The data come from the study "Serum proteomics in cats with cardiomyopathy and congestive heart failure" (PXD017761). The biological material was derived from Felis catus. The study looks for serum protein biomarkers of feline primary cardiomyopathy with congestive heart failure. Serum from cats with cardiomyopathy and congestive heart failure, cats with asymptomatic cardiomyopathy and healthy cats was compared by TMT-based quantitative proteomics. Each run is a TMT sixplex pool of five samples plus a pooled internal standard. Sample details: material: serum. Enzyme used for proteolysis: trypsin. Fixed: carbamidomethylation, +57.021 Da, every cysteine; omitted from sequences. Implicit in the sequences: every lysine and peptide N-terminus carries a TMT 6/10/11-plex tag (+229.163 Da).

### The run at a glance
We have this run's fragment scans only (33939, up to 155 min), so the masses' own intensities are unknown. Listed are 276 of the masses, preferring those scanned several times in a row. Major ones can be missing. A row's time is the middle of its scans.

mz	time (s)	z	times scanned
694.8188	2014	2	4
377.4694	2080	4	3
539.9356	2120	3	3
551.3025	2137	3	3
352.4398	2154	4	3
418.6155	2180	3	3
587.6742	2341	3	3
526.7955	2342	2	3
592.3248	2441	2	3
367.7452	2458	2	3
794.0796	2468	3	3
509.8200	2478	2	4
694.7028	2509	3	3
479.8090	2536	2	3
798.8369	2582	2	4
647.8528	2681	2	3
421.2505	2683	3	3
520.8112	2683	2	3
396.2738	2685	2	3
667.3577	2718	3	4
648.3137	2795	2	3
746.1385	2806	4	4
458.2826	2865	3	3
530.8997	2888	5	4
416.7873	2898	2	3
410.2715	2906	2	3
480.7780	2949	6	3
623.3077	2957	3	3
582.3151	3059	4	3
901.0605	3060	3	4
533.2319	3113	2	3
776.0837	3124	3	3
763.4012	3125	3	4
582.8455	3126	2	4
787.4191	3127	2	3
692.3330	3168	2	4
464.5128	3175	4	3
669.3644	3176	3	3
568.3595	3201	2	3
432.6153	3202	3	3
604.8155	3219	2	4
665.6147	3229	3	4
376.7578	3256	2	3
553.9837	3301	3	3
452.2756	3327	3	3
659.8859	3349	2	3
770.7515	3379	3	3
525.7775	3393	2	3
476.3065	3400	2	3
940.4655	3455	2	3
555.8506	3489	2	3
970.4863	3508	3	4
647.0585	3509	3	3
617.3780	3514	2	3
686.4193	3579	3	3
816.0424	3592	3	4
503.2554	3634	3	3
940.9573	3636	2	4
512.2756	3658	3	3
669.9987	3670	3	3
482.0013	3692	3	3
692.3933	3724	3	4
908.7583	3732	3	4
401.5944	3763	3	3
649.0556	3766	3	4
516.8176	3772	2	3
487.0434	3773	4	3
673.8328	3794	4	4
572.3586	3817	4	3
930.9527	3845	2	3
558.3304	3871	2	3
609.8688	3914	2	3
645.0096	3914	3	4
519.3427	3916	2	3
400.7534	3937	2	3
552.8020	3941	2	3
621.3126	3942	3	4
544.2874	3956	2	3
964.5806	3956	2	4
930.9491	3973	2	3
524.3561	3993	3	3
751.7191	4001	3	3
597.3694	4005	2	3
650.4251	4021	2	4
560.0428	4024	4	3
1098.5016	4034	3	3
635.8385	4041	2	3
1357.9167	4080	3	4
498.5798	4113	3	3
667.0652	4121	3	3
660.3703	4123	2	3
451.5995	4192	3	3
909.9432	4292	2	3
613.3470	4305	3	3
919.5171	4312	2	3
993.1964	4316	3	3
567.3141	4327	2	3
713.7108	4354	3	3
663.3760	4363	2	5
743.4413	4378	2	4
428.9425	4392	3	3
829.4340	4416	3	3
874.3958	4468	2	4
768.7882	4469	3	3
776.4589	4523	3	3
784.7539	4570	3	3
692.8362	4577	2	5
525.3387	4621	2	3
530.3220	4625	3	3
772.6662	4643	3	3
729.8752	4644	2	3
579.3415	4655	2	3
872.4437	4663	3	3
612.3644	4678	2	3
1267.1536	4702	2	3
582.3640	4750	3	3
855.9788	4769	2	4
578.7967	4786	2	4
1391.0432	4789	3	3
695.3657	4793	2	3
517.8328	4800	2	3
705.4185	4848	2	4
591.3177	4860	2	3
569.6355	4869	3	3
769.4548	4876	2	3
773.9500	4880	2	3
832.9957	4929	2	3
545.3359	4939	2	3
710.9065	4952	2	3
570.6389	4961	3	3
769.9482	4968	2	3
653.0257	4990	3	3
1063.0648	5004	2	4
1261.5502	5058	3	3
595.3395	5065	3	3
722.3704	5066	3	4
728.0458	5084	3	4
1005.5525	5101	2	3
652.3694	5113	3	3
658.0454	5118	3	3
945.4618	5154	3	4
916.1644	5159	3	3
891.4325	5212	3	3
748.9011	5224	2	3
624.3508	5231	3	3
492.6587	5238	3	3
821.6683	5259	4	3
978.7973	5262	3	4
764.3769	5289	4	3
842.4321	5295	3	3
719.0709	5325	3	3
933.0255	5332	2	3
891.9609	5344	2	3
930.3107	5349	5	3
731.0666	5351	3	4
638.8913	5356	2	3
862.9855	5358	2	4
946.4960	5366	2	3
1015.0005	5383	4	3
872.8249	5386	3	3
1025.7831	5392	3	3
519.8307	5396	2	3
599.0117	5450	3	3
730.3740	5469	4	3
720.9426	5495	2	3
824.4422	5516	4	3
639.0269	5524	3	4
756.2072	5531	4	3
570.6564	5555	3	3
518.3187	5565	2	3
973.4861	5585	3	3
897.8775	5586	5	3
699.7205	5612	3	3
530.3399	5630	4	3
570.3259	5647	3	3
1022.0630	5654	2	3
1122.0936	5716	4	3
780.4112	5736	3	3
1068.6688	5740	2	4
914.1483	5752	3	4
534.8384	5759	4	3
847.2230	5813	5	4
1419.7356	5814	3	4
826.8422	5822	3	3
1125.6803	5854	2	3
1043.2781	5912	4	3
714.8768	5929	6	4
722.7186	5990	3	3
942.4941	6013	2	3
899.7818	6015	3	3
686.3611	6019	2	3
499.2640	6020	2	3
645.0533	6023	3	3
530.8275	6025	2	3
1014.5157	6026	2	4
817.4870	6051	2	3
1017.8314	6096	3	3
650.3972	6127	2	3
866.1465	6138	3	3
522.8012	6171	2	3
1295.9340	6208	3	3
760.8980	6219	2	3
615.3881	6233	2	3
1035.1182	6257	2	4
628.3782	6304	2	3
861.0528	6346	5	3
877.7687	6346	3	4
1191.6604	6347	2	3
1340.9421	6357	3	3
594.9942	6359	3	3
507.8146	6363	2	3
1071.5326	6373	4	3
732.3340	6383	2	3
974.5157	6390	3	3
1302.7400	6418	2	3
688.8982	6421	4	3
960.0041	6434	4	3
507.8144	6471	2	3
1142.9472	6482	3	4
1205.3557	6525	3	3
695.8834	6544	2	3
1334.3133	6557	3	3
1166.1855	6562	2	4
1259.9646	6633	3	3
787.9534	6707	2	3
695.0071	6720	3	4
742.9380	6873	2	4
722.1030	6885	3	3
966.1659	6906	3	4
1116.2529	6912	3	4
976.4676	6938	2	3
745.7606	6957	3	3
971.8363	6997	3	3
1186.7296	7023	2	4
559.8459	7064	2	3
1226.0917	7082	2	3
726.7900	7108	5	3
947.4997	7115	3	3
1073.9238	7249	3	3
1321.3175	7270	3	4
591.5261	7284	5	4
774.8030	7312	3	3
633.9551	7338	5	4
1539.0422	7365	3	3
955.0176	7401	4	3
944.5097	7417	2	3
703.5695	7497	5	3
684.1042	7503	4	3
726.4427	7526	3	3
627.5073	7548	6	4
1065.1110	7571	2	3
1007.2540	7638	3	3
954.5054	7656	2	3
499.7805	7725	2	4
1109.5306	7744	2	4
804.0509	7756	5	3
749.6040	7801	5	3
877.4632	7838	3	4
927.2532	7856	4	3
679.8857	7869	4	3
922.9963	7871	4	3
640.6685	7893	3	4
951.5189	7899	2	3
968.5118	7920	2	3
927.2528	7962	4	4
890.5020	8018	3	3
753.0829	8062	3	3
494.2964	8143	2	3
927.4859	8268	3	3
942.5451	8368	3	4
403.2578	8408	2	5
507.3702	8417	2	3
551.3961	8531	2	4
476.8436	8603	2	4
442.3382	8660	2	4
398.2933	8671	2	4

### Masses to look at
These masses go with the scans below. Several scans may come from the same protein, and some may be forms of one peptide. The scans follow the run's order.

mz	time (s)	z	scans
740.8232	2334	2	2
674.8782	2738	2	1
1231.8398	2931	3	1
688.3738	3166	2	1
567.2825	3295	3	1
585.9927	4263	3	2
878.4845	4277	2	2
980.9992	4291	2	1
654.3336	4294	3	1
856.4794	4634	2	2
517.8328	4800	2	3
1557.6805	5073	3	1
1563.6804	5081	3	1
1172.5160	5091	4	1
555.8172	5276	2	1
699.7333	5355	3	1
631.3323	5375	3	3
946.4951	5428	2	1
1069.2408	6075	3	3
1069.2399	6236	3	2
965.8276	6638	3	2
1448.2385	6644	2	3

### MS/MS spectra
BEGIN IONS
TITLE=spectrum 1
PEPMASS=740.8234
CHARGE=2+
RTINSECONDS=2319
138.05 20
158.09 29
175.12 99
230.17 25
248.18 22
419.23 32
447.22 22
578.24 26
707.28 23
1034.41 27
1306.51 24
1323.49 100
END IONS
Peaks accounted for:
175.12  y1
419.23  a2
158.09  y1-NH3
1034.41  y9
578.24  y5
230.17  cleaved tag
1306.51  b10
707.28  y6
447.22  b2
Best candidate: GCPTEEGCGER (strong)
Protein: Complement component C7 (C7, A0ABI7YWA4)

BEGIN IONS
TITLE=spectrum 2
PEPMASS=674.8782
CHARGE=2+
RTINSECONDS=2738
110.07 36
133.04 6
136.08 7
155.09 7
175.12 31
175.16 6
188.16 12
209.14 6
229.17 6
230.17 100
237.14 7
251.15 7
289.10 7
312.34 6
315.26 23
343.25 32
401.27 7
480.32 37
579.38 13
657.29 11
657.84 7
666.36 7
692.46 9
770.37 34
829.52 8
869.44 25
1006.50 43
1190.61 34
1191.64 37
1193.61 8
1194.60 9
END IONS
Peaks accounted for:
230.17  cleaved tag
1006.50  y8
480.32  b2
110.07  imm(H)
770.37  y6
343.25  b1
175.12  y1
869.44  y7
315.26  a1
579.38  b3
657.29  y5
692.46  b4
829.52  b5
666.36  p-NH3(2+)
237.14  int HV
251.15  int LH
289.10  int CQ
133.04  imm(C(cam))
209.14  int HV-CO
Best candidate: LHVLHCQGR (very strong)
Protein: Complement component C7 (C7, A0ABI7YWA4)

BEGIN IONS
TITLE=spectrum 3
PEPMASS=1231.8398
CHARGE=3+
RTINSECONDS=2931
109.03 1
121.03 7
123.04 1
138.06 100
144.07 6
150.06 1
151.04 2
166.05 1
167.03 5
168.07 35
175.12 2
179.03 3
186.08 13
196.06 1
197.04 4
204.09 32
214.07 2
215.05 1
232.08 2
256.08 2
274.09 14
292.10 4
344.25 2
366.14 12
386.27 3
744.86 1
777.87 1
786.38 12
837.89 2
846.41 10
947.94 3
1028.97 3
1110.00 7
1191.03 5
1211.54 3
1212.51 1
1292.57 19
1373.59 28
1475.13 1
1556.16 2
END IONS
Peaks accounted for:
138.06  ox HexNAc fragment
168.07  ox HexNAc-2H2O
204.09  ox HexNAc
274.09  ox NeuAc-H2O
186.08  ox HexNAc-H2O
366.14  ox HexHexNAc
846.41  Y1(2+)
1110.00  Y4(2+)
144.07  ox HexNAc fragment
1191.03  Y5(2+)
292.10  ox NeuAc
947.94  Y2(2+)
1028.97  Y3(2+)
386.27  b1
175.12  y1
744.86  Y0(2+)
Best candidate: RPGN[Glycan:HexNAc4Hex5NeuAc2]YSCSYR (strong)
Protein: Ig-like domain-containing protein (A1BG, A0ABI8APP3)

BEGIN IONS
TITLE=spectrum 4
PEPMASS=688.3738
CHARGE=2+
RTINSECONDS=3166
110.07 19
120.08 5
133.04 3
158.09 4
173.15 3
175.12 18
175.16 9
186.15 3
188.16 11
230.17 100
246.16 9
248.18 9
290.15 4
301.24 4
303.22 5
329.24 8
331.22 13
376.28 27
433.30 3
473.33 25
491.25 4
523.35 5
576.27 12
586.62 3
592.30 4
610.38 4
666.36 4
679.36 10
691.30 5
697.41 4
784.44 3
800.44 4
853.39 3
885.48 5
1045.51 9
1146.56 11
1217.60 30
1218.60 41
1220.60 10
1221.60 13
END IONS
Peaks accounted for:
230.17  cleaved tag
376.28  y1
331.22  b1
679.36  p-H2O(2+)
1045.51  y7
523.35  y2
120.08  imm(F)
303.22  a1
885.48  y6
592.30  b3
610.38  y3
491.25  b2
697.41  y4
853.39  b6
784.44  y5
133.04  imm(C(cam))
Best candidate: TCTSSSFK (strong)
Protein: Complement component C7 (C7, A0ABI7YWA4)

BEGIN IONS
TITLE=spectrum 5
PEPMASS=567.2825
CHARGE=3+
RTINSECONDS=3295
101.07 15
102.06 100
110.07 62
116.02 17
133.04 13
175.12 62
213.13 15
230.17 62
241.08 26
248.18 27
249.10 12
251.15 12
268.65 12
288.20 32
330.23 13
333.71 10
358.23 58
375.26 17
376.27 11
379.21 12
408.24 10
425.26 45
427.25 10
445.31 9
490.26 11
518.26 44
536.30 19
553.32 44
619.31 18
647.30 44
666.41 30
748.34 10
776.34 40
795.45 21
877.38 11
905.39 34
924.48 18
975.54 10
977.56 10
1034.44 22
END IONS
Peaks accounted for:
102.06  imm(E)
110.07  imm(H)
175.12  y1
230.17  cleaved tag
358.23  b1
425.26  y3
518.26  b2
553.32  y4
647.30  b3
776.34  b4
905.39  b5
288.20  y2
666.41  y5
1034.44  b6
795.45  y6
536.30  y4-NH3
924.48  y7
619.31  a3
101.07  imm(Q)
213.13  y3(2+)
133.04  imm(C(cam))
330.23  a1
379.21  int LQH
268.65  y4-NH3(2+)
251.15  int HL
490.26  a2
408.24  y3-NH3
333.71  y5(2+)
Best candidate: QCEEEELQHLR (very strong)
Protein: Complement component C7 (C7, A0ABI7YWA4)

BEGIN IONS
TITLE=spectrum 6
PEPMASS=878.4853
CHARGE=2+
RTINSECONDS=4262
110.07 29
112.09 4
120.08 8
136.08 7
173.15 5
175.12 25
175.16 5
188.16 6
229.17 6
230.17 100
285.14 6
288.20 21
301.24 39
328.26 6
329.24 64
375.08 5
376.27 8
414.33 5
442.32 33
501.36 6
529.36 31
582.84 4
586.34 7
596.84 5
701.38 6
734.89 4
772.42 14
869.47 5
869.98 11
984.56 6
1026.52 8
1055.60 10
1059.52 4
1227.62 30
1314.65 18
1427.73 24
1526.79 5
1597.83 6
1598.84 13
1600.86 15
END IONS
Peaks accounted for:
230.17  cleaved tag
329.24  b1
301.24  a1
442.32  b2
529.36  b3
1227.62  y11
110.07  imm(H)
175.12  y1
1427.73  y13
288.20  y2
1314.65  y12
772.42  y6
869.98  p-NH3(2+)
1055.60  b9
120.08  imm(F)
285.14  int HF
501.36  a3
984.56  b8
701.38  y5
869.47  p-H2O(2+)
414.33  a2
596.84  b10(2+)
734.89  b12(2+)
112.09  imm(R-NH3)
1059.52  y9
Best candidate: VLSPAGTEAHFELR (very strong)
Protein: Ig-like domain-containing protein (A1BG, A0ABI8APP3)

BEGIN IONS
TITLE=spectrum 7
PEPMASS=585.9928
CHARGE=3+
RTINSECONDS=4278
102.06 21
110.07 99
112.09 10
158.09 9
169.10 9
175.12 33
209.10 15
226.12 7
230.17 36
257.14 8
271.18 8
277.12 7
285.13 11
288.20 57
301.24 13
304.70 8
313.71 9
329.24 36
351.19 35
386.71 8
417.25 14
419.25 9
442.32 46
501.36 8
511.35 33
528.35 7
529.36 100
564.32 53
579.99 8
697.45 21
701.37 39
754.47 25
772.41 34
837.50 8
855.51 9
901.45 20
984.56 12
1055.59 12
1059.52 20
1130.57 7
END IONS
The same neutral mass as scan 6, at another charge and at about the same time. Recurring here: scan 6's b3, b8, b9, y1, y2, y5, y6 and y9.
Peaks accounted for:
529.36  b3
110.07  imm(H)
288.20  y2
564.32  y4
442.32  b2
701.37  y5
230.17  cleaved tag
329.24  b1
351.19  y5(2+)
772.41  y6
175.12  y1
511.35  b3-H2O
754.47  b6
102.06  imm(E)
697.45  b5
1059.52  y9
901.45  y7
209.10  int AH
417.25  y3
301.24  a1
984.56  b8
1055.59  b9
285.13  int HF
112.09  imm(R-NH3)
158.09  y1-NH3
855.51  b7
169.10  int PA
579.99  p-H2O(3+)
386.71  y6(2+)
501.36  a3
257.14  int HF-CO
837.50  b7-H2O
271.18  y2-NH3
226.12  int PAG
1130.57  y10
277.12  int FE
Best candidate: VLSPAGTEAHFELR (very strong)
Protein: Ig-like domain-containing protein (A1BG, A0ABI8APP3)

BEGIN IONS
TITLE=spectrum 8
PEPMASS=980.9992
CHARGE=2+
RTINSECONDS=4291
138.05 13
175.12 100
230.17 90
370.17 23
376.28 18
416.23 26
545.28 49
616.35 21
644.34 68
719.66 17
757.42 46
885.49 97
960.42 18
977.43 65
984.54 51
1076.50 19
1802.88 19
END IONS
Peaks accounted for:
175.12  y1
885.49  b6
230.17  cleaved tag
644.34  b4
977.43  y9
984.54  b7
545.28  b3
757.42  b5
416.23  b2
370.17  y3-NH3
616.35  a4
1076.50  y10
960.42  y9-NH3
Best candidate: GEEVLQVPMSSTSPDR (strong)
Protein: Ig-like domain-containing protein (A1BG, A0ABI8APP3)

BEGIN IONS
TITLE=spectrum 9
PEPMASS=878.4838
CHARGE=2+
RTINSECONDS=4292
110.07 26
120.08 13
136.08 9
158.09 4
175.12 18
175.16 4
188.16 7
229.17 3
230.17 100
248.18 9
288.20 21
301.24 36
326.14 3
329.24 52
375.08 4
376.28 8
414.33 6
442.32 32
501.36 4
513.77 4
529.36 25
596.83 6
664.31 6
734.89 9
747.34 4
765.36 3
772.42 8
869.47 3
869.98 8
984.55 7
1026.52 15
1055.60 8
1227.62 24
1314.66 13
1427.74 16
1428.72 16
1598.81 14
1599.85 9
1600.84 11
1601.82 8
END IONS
Same precursor as scan 6. The peaks in common include scan 6's b10(2+), b12(2+), y1, y2, y6, y11, y12 and y13.
Peaks accounted for:
230.17  cleaved tag
329.24  b1
301.24  a1
442.32  b2
110.07  imm(H)
529.36  b3
1227.62  y11
288.20  y2
175.12  y1
1427.74  y13
1314.66  y12
120.08  imm(F)
734.89  b12(2+)
772.42  y6
869.98  p-NH3(2+)
1055.60  b9
984.55  b8
596.83  b10(2+)
414.33  a2
501.36  a3
158.09  y1-NH3
869.47  p-H2O(2+)
Best candidate: VLSPAGTEAHFELR (very strong)
Protein: Ig-like domain-containing protein (A1BG, A0ABI8APP3)

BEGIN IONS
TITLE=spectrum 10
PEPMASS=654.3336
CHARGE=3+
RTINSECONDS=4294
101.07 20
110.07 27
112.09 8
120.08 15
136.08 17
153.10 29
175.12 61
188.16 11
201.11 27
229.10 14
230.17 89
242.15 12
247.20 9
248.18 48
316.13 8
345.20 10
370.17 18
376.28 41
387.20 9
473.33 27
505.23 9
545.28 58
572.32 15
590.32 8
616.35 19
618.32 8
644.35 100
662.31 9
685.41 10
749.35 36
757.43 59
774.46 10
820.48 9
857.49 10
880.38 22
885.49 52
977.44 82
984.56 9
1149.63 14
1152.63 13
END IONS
The same neutral mass as scan 8, in a different charge state and at about the same time. Recurring here: scan 8's b3, b4, b5, b6, b7, y1 and y9.
Peaks accounted for:
644.35  b4
230.17  cleaved tag
977.44  y9
175.12  y1
757.43  b5
545.28  b3
885.49  b6
749.35  y7
201.11  int PM-CO
880.38  y8
101.07  imm(Q)
616.35  a4
370.17  y3-NH3
229.10  int PM
242.15  int LQ
857.49  a6
387.20  y3
662.31  y6
984.56  b7
316.13  int PMS
112.09  imm(R-NH3)
Best candidate: GEEVLQVPMSSTSPDR (very strong)
Protein: Ig-like domain-containing protein (A1BG, A0ABI8APP3)

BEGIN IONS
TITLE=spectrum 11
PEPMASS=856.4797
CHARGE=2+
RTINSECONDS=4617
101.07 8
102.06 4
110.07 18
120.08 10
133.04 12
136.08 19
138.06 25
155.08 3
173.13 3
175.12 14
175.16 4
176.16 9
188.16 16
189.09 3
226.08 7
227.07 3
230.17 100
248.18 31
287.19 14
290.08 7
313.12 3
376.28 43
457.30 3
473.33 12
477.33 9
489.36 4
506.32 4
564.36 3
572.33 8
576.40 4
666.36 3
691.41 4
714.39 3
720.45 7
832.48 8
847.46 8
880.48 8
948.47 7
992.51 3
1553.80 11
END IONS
Peaks accounted for:
230.17  cleaved tag
376.28  y1
287.19  b1
133.04  imm(C(cam))
120.08  imm(F)
880.48  y6
572.33  b4
832.48  b6
720.45  y5
489.36  y2
576.40  y3
992.51  b7
Best candidate: GPSTFLCGSSLK (very strong)
Protein: Complement component C7 (C7, A0ABI7YWA4)

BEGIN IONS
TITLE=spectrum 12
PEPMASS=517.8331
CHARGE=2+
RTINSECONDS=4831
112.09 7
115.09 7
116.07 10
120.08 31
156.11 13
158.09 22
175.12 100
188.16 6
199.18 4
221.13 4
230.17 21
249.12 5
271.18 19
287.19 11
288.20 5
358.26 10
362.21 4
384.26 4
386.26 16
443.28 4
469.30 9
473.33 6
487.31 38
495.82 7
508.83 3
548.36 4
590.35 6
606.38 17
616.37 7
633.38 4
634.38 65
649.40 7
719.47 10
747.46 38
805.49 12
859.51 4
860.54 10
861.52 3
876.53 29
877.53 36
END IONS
Peaks accounted for:
175.12  y1
634.38  b4
747.46  b5
487.31  b3
120.08  imm(F)
158.09  y1-NH3
230.17  cleaved tag
271.18  y2-NH3
606.38  a4
386.26  b2
287.19  b1
719.47  a5
358.26  a2
469.30  b3-H2O
112.09  imm(R-NH3)
616.37  b4-H2O
649.40  y5
249.12  int TF
288.20  y2
548.36  y4
384.26  y3-NH3
221.13  int TF-CO
362.21  int TFL
508.83  p-H2O(2+)
Best candidate: GVTFLLR (very strong)
Protein: Ig-like domain-containing protein (A1BG, A0ABI8APP3)

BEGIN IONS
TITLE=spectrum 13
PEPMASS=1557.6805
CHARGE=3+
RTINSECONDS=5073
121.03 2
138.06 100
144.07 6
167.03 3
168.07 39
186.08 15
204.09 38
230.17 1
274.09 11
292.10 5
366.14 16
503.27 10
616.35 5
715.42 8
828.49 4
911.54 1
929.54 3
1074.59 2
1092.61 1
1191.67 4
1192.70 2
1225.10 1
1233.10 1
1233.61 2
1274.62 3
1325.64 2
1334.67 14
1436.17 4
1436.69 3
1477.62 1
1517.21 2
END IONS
Peaks accounted for:
138.06  ox HexNAc fragment
168.07  ox HexNAc-2H2O
204.09  ox HexNAc
366.14  ox HexHexNAc
186.08  ox HexNAc-H2O
1334.67  Y1(2+)
274.09  ox NeuAc-H2O
503.27  b3
715.42  b5
144.07  ox HexNAc fragment
616.35  b4
292.10  ox NeuAc
828.49  b6
1191.67  b9
929.54  b7
1517.21  Y3(2+)
1074.59  b8-H2O
1233.61  Y0(2+)+i
1233.10  Y0(2+)
1092.61  b8
911.54  b7-H2O
230.17  cleaved tag
Best candidate: SADLVLTYVGPQHVGN[Glycan:HexNAc4Hex5NeuAc2]YSCR selected as M+1 (strong)
Protein: Ig-like domain-containing protein (A1BG, A0ABI8APP3)

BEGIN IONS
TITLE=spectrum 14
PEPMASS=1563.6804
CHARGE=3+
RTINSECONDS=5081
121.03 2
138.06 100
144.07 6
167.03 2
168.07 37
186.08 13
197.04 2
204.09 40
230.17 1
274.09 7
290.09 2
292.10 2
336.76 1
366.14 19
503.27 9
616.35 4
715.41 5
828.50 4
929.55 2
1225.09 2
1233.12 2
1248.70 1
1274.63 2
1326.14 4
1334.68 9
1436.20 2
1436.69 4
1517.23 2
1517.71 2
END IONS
Peaks accounted for:
138.06  ox HexNAc fragment
204.09  ox HexNAc
168.07  ox HexNAc-2H2O
366.14  ox HexHexNAc
186.08  ox HexNAc-H2O
1334.68  Y1(2+)
503.27  b3
144.07  ox HexNAc fragment
715.41  b5
616.35  b4
828.50  b6
929.55  b7
1436.20  Y2(2+)
1517.23  Y3(2+)
1233.12  Y0(2+)
1248.70  b10
230.17  cleaved tag
Best candidate: SADLVLTYVGPQHVGNYSCR with an N-glycan of about 2223 Da, composition not settled, taking the precursor as the M+1 isotope peak (strong)
Protein: Ig-like domain-containing protein (A1BG, A0ABI8APP3)

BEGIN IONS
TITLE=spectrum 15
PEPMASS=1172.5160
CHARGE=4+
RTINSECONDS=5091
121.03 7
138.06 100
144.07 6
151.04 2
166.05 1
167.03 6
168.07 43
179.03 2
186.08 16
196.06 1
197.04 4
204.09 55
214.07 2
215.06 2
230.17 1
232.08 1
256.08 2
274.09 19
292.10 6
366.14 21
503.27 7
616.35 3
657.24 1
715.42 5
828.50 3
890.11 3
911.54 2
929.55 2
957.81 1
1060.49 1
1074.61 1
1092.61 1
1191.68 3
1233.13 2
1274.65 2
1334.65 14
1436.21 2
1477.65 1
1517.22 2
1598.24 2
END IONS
Peaks accounted for:
138.06  ox HexNAc fragment
204.09  ox HexNAc
168.07  ox HexNAc-2H2O
366.14  ox HexHexNAc
274.09  ox NeuAc-H2O
186.08  ox HexNAc-H2O
503.27  b3
292.10  ox NeuAc
144.07  ox HexNAc fragment
715.42  b5
616.35  b4
828.50  b6
1191.68  b9
890.11  Y1(3+)
1436.21  Y2(2+)
929.55  b7
1233.13  Y0(2+)
911.54  b7-H2O
1092.61  b8
1074.61  b8-H2O
230.17  cleaved tag
657.24  ox HexHexNAcNeuAc
957.81  Y2(3+)
Best candidate: SADLVLTYVGPQHVGNYSCR, glycosylated (about 2222 Da of glycan, composition uncertain) (strong)
Protein: Ig-like domain-containing protein (A1BG, A0ABI8APP3)

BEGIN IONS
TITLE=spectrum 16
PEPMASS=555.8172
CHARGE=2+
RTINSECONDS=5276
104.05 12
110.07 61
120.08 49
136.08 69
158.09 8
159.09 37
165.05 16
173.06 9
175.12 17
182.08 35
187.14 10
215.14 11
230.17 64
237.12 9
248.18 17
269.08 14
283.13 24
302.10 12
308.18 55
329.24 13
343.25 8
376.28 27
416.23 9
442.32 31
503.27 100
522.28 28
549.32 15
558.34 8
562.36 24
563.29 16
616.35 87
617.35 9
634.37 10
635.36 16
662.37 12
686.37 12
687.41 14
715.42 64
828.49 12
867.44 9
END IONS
Peaks accounted for:
503.27  b3
616.35  b4
136.08  imm(Y)
230.17  cleaved tag
715.42  b5
182.08  y1
283.13  y2
Best candidate: SADLVLTY (very strong)
Protein: Ig-like domain-containing protein (A1BG, A0ABI8APP3)

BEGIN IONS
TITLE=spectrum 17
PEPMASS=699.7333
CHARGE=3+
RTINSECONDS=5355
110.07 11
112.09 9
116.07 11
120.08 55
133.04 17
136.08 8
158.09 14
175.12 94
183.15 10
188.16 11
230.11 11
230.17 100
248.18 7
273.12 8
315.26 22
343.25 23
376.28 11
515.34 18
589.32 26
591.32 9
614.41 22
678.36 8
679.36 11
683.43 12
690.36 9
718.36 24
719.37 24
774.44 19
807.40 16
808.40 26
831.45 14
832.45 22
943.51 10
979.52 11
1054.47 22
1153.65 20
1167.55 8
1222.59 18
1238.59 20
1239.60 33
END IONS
Peaks accounted for:
230.17  cleaved tag
175.12  y1
120.08  imm(F)
614.41  b4
1153.65  y10
774.44  b5
515.34  b3
133.04  imm(C(cam))
158.09  y1-NH3
110.07  imm(H)
943.51  y8
112.09  imm(R-NH3)
Best candidate: ATLVCVAPLSGVHFQLR (strong)
Protein: Ig-like domain-containing protein (A1BG, A0ABI8APP3)
Probably mixed in: IMDELFQDR, 2+, precursor 698.36. Ions: b3 589.32, y5 678.36, b4 718.36, y6 807.40, b5 831.45

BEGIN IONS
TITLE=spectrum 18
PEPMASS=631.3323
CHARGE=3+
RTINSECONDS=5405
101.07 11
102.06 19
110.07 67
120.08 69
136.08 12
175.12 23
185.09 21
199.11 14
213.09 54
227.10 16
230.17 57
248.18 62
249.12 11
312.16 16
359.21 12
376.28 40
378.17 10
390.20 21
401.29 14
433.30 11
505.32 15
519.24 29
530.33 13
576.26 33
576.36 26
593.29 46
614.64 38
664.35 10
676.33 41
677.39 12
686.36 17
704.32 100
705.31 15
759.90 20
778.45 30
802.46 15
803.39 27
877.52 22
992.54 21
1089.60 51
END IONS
Peaks accounted for:
704.32  b4
120.08  imm(F)
230.17  cleaved tag
213.09  int PD
1089.60  y9
676.33  a4
576.26  b3
778.45  y6
519.24  b2
803.39  b5
175.12  y1
877.52  y7
185.09  int PD-CO
390.20  b1
992.54  y8
102.06  imm(E)
312.16  int VPD
401.29  y3
530.33  y4
677.39  y5
101.07  imm(Q)
249.12  int TF
378.17  int TFE
Best candidate: CEGQVPDVTFELLR (very strong)
Protein: Ig-like domain-containing protein (A1BG, A0ABI8APP3)

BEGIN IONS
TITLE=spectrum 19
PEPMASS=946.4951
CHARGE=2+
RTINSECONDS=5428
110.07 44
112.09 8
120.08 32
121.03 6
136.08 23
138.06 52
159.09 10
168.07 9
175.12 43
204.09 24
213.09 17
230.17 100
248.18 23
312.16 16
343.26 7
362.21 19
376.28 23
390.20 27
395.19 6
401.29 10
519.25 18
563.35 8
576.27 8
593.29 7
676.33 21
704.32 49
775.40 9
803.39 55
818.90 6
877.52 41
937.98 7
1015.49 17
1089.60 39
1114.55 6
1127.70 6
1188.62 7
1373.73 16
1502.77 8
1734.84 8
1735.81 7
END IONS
Same neutral mass as scan 18, in a different charge state and at about the same time. Recurring here: that scan's b2, b3, b4, b5, y1, y3, y7 and y9.
Peaks accounted for:
230.17  cleaved tag
803.39  b5
704.32  b4
175.12  y1
877.52  y7
1089.60  y9
120.08  imm(F)
390.20  b1
676.33  a4
362.21  a1
519.25  b2
1015.49  b7
213.09  int PD
312.16  int VPD
1373.73  y12
401.29  y3
775.40  a5
112.09  imm(R-NH3)
1502.77  y13
576.27  b3
937.98  p-NH3(2+)
1114.55  b8
Best candidate: CEGQVPDVTFELLR (very strong)
Protein: Ig-like domain-containing protein (A1BG, A0ABI8APP3)

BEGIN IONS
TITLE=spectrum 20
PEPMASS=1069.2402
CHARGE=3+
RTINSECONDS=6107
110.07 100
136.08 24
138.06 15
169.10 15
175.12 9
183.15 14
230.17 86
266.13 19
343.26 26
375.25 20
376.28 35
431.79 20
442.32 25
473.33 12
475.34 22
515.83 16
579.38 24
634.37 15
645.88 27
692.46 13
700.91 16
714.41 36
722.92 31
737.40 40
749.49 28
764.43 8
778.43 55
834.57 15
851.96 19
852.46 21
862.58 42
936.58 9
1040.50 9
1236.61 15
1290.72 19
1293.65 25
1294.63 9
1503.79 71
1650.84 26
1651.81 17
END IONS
Peaks accounted for:
110.07  imm(H)
230.17  cleaved tag
1503.79  y14
778.43  b12(2+)
862.58  b6
737.40  y6
714.41  b11(2+)
749.49  b5
645.88  b10(2+)
343.26  b1
1650.84  y15
1293.65  y12
442.32  b2
579.38  b3
136.08  imm(Y)
852.46  b13(2+)+i
431.79  b6(2+)
375.25  b5(2+)
266.13  int HQ
851.96  b13(2+)
515.83  b8(2+)
1236.61  y11
169.10  int PA
692.46  b4
175.12  y1
1040.50  y9
Best candidate: LVHLGLPAMEHQFPLGPVTSDTQGLYR (very strong)
Protein: Ig-like domain-containing protein (A1BG, A0ABI8APP3)

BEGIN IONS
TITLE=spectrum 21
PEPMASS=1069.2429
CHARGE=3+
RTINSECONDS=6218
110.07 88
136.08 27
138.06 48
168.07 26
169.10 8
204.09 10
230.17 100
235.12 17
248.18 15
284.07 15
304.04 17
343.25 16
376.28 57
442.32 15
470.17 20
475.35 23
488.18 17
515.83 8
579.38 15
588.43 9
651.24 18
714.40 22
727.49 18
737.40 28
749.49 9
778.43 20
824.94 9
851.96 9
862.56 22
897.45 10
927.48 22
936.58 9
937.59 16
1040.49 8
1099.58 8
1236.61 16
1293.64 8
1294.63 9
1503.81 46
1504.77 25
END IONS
The same precursor as scan 20, but 2 min later. Recurring here: that scan's b8(2+), b11(2+), b12(2+), b13(2+), y6, y9, y11 and y12.
Peaks accounted for:
230.17  cleaved tag
110.07  imm(H)
737.40  y6
136.08  imm(Y)
862.56  b6
714.40  b11(2+)
778.43  b12(2+)
343.25  b1
1236.61  y11
579.38  b3
442.32  b2
851.96  b13(2+)
749.49  b5
169.10  int PA
1293.64  y12
515.83  b8(2+)
1040.49  y9
Best candidate: LVHLGLPAMEHQFPLGPVTSDTQGLYR (very strong)
Protein: Ig-like domain-containing protein (A1BG, A0ABI8APP3)

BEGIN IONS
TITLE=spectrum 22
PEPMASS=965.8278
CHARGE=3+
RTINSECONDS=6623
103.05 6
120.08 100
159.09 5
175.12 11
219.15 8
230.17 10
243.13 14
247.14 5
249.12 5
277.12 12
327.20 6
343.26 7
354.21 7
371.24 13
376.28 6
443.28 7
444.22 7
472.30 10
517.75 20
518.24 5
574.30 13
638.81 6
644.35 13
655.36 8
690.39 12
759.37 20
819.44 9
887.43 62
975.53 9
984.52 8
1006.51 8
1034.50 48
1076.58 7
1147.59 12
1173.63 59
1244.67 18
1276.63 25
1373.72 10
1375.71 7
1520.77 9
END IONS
Peaks accounted for:
120.08  imm(F)
887.43  b6
1173.63  y11
1034.50  b7
1276.63  b9
759.37  b5
1244.67  y12
243.13  int LE
644.35  b4
371.24  y3
277.12  int FE
1147.59  b8
690.39  y6
175.12  y1
230.17  cleaved tag
1373.72  y13
472.30  b2
819.44  y7
975.53  y9
1520.77  y14
1006.51  a7
219.15  int VF-CO
1375.71  b10
354.21  y3-NH3
1076.58  y10
343.26  b1
249.12  int TF
247.14  int VF
Best candidate: LEGDDQFLEVFEAPTGVEATFPVR (very strong)
Protein: Ig-like domain-containing protein (A1BG, A0ABI8APP3)

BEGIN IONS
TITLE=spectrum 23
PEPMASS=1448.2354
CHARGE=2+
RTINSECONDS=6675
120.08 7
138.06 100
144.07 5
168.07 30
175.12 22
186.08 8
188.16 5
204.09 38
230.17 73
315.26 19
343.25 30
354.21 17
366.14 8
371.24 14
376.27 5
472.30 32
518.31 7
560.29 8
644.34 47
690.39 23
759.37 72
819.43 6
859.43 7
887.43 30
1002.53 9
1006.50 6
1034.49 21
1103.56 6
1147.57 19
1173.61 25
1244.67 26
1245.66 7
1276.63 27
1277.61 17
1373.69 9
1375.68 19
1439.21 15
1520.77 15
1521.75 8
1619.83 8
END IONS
Same neutral mass as scan 22, in a different charge state. Recurring here: that scan's y1, y3, y6, y7, y11, y12, y13 and y14.
Peaks accounted for:
230.17  cleaved tag
759.37  b5
644.34  b4
472.30  b2
887.43  b6
343.25  b1
1276.63  b9
1244.67  y12
1173.61  y11
690.39  y6
175.12  y1
1034.49  b7
315.26  a1
1375.68  b10
1147.57  b8
354.21  y3-NH3
1439.21  p-H2O(2+)
1520.77  y14
371.24  y3
1373.69  y13
1619.83  y15
859.43  a6
518.31  y4
120.08  imm(F)
1006.50  a7
819.43  y7
Best candidate: LEGDDQFLEVFEAPTGVEATFPVR (very strong)
Protein: Ig-like domain-containing protein (A1BG, A0ABI8APP3)

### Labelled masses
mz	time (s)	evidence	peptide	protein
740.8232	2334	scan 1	GCPTEEGCGER	Complement component C7 (A0ABI7YWA4)
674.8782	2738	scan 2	LHVLHCQGR	Complement component C7 (A0ABI7YWA4)
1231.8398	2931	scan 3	RPGN[Glycan:HexNAc4Hex5NeuAc2]YSCSYR	A1BG
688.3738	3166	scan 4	TCTSSSFK	Complement component C7 (A0ABI7YWA4)
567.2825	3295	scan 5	QCEEEELQHLR	Complement component C7 (A0ABI7YWA4)
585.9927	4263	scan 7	VLSPAGTEAHFELR	A1BG
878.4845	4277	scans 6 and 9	VLSPAGTEAHFELR	A1BG
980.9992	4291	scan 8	GEEVLQVPMSSTSPDR	A1BG
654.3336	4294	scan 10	GEEVLQVPMSSTSPDR	A1BG
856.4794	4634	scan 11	GPSTFLCGSSLK	Complement component C7 (A0ABI7YWA4)
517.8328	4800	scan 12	GVTFLLR	A1BG
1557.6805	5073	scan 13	SADLVLTYVGPQHVGN[Glycan:HexNAc4Hex5NeuAc2]YSCR selected as M+1	A1BG
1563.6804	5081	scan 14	SADLVLTYVGPQHVGNYSCR carrying about 2223 Da of N-glycan of unsettled composition, taking the precursor as the M+1 isotope peak	A1BG
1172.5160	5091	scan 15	SADLVLTYVGPQHVGNYSCR carrying about 2222 Da of N-glycan of unsettled composition	A1BG
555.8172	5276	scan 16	SADLVLTY	A1BG
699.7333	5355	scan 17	ATLVCVAPLSGVHFQLR	A1BG
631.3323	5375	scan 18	CEGQVPDVTFELLR	A1BG
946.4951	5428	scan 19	CEGQVPDVTFELLR	A1BG
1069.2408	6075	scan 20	LVHLGLPAMEHQFPLGPVTSDTQGLYR	A1BG
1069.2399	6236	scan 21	LVHLGLPAMEHQFPLGPVTSDTQGLYR	A1BG
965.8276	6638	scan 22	LEGDDQFLEVFEAPTGVEATFPVR	A1BG
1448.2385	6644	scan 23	LEGDDQFLEVFEAPTGVEATFPVR	A1BG

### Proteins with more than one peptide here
- Scans 1, 2, 4, 5 and 11: 5 peptides of Complement component C7 (C7, A0ABI7YWA4). These scans cover residues 99-109, 357-364, 565-575, 717-728 and 795-803 of its 893 residues.
- Scans 3, 6, 7, 8, 9, 10, 12, 13, 14, 15, 16, 17, 18, 19, 20, 21, 22 and 23: 10 peptides of Ig-like domain-containing protein (A1BG, A0ABI8APP3). These scans cover residues 69-95, 148-188, 232-248, 250-265, 357-370, 431-444 and 460-479 of its 503 residues.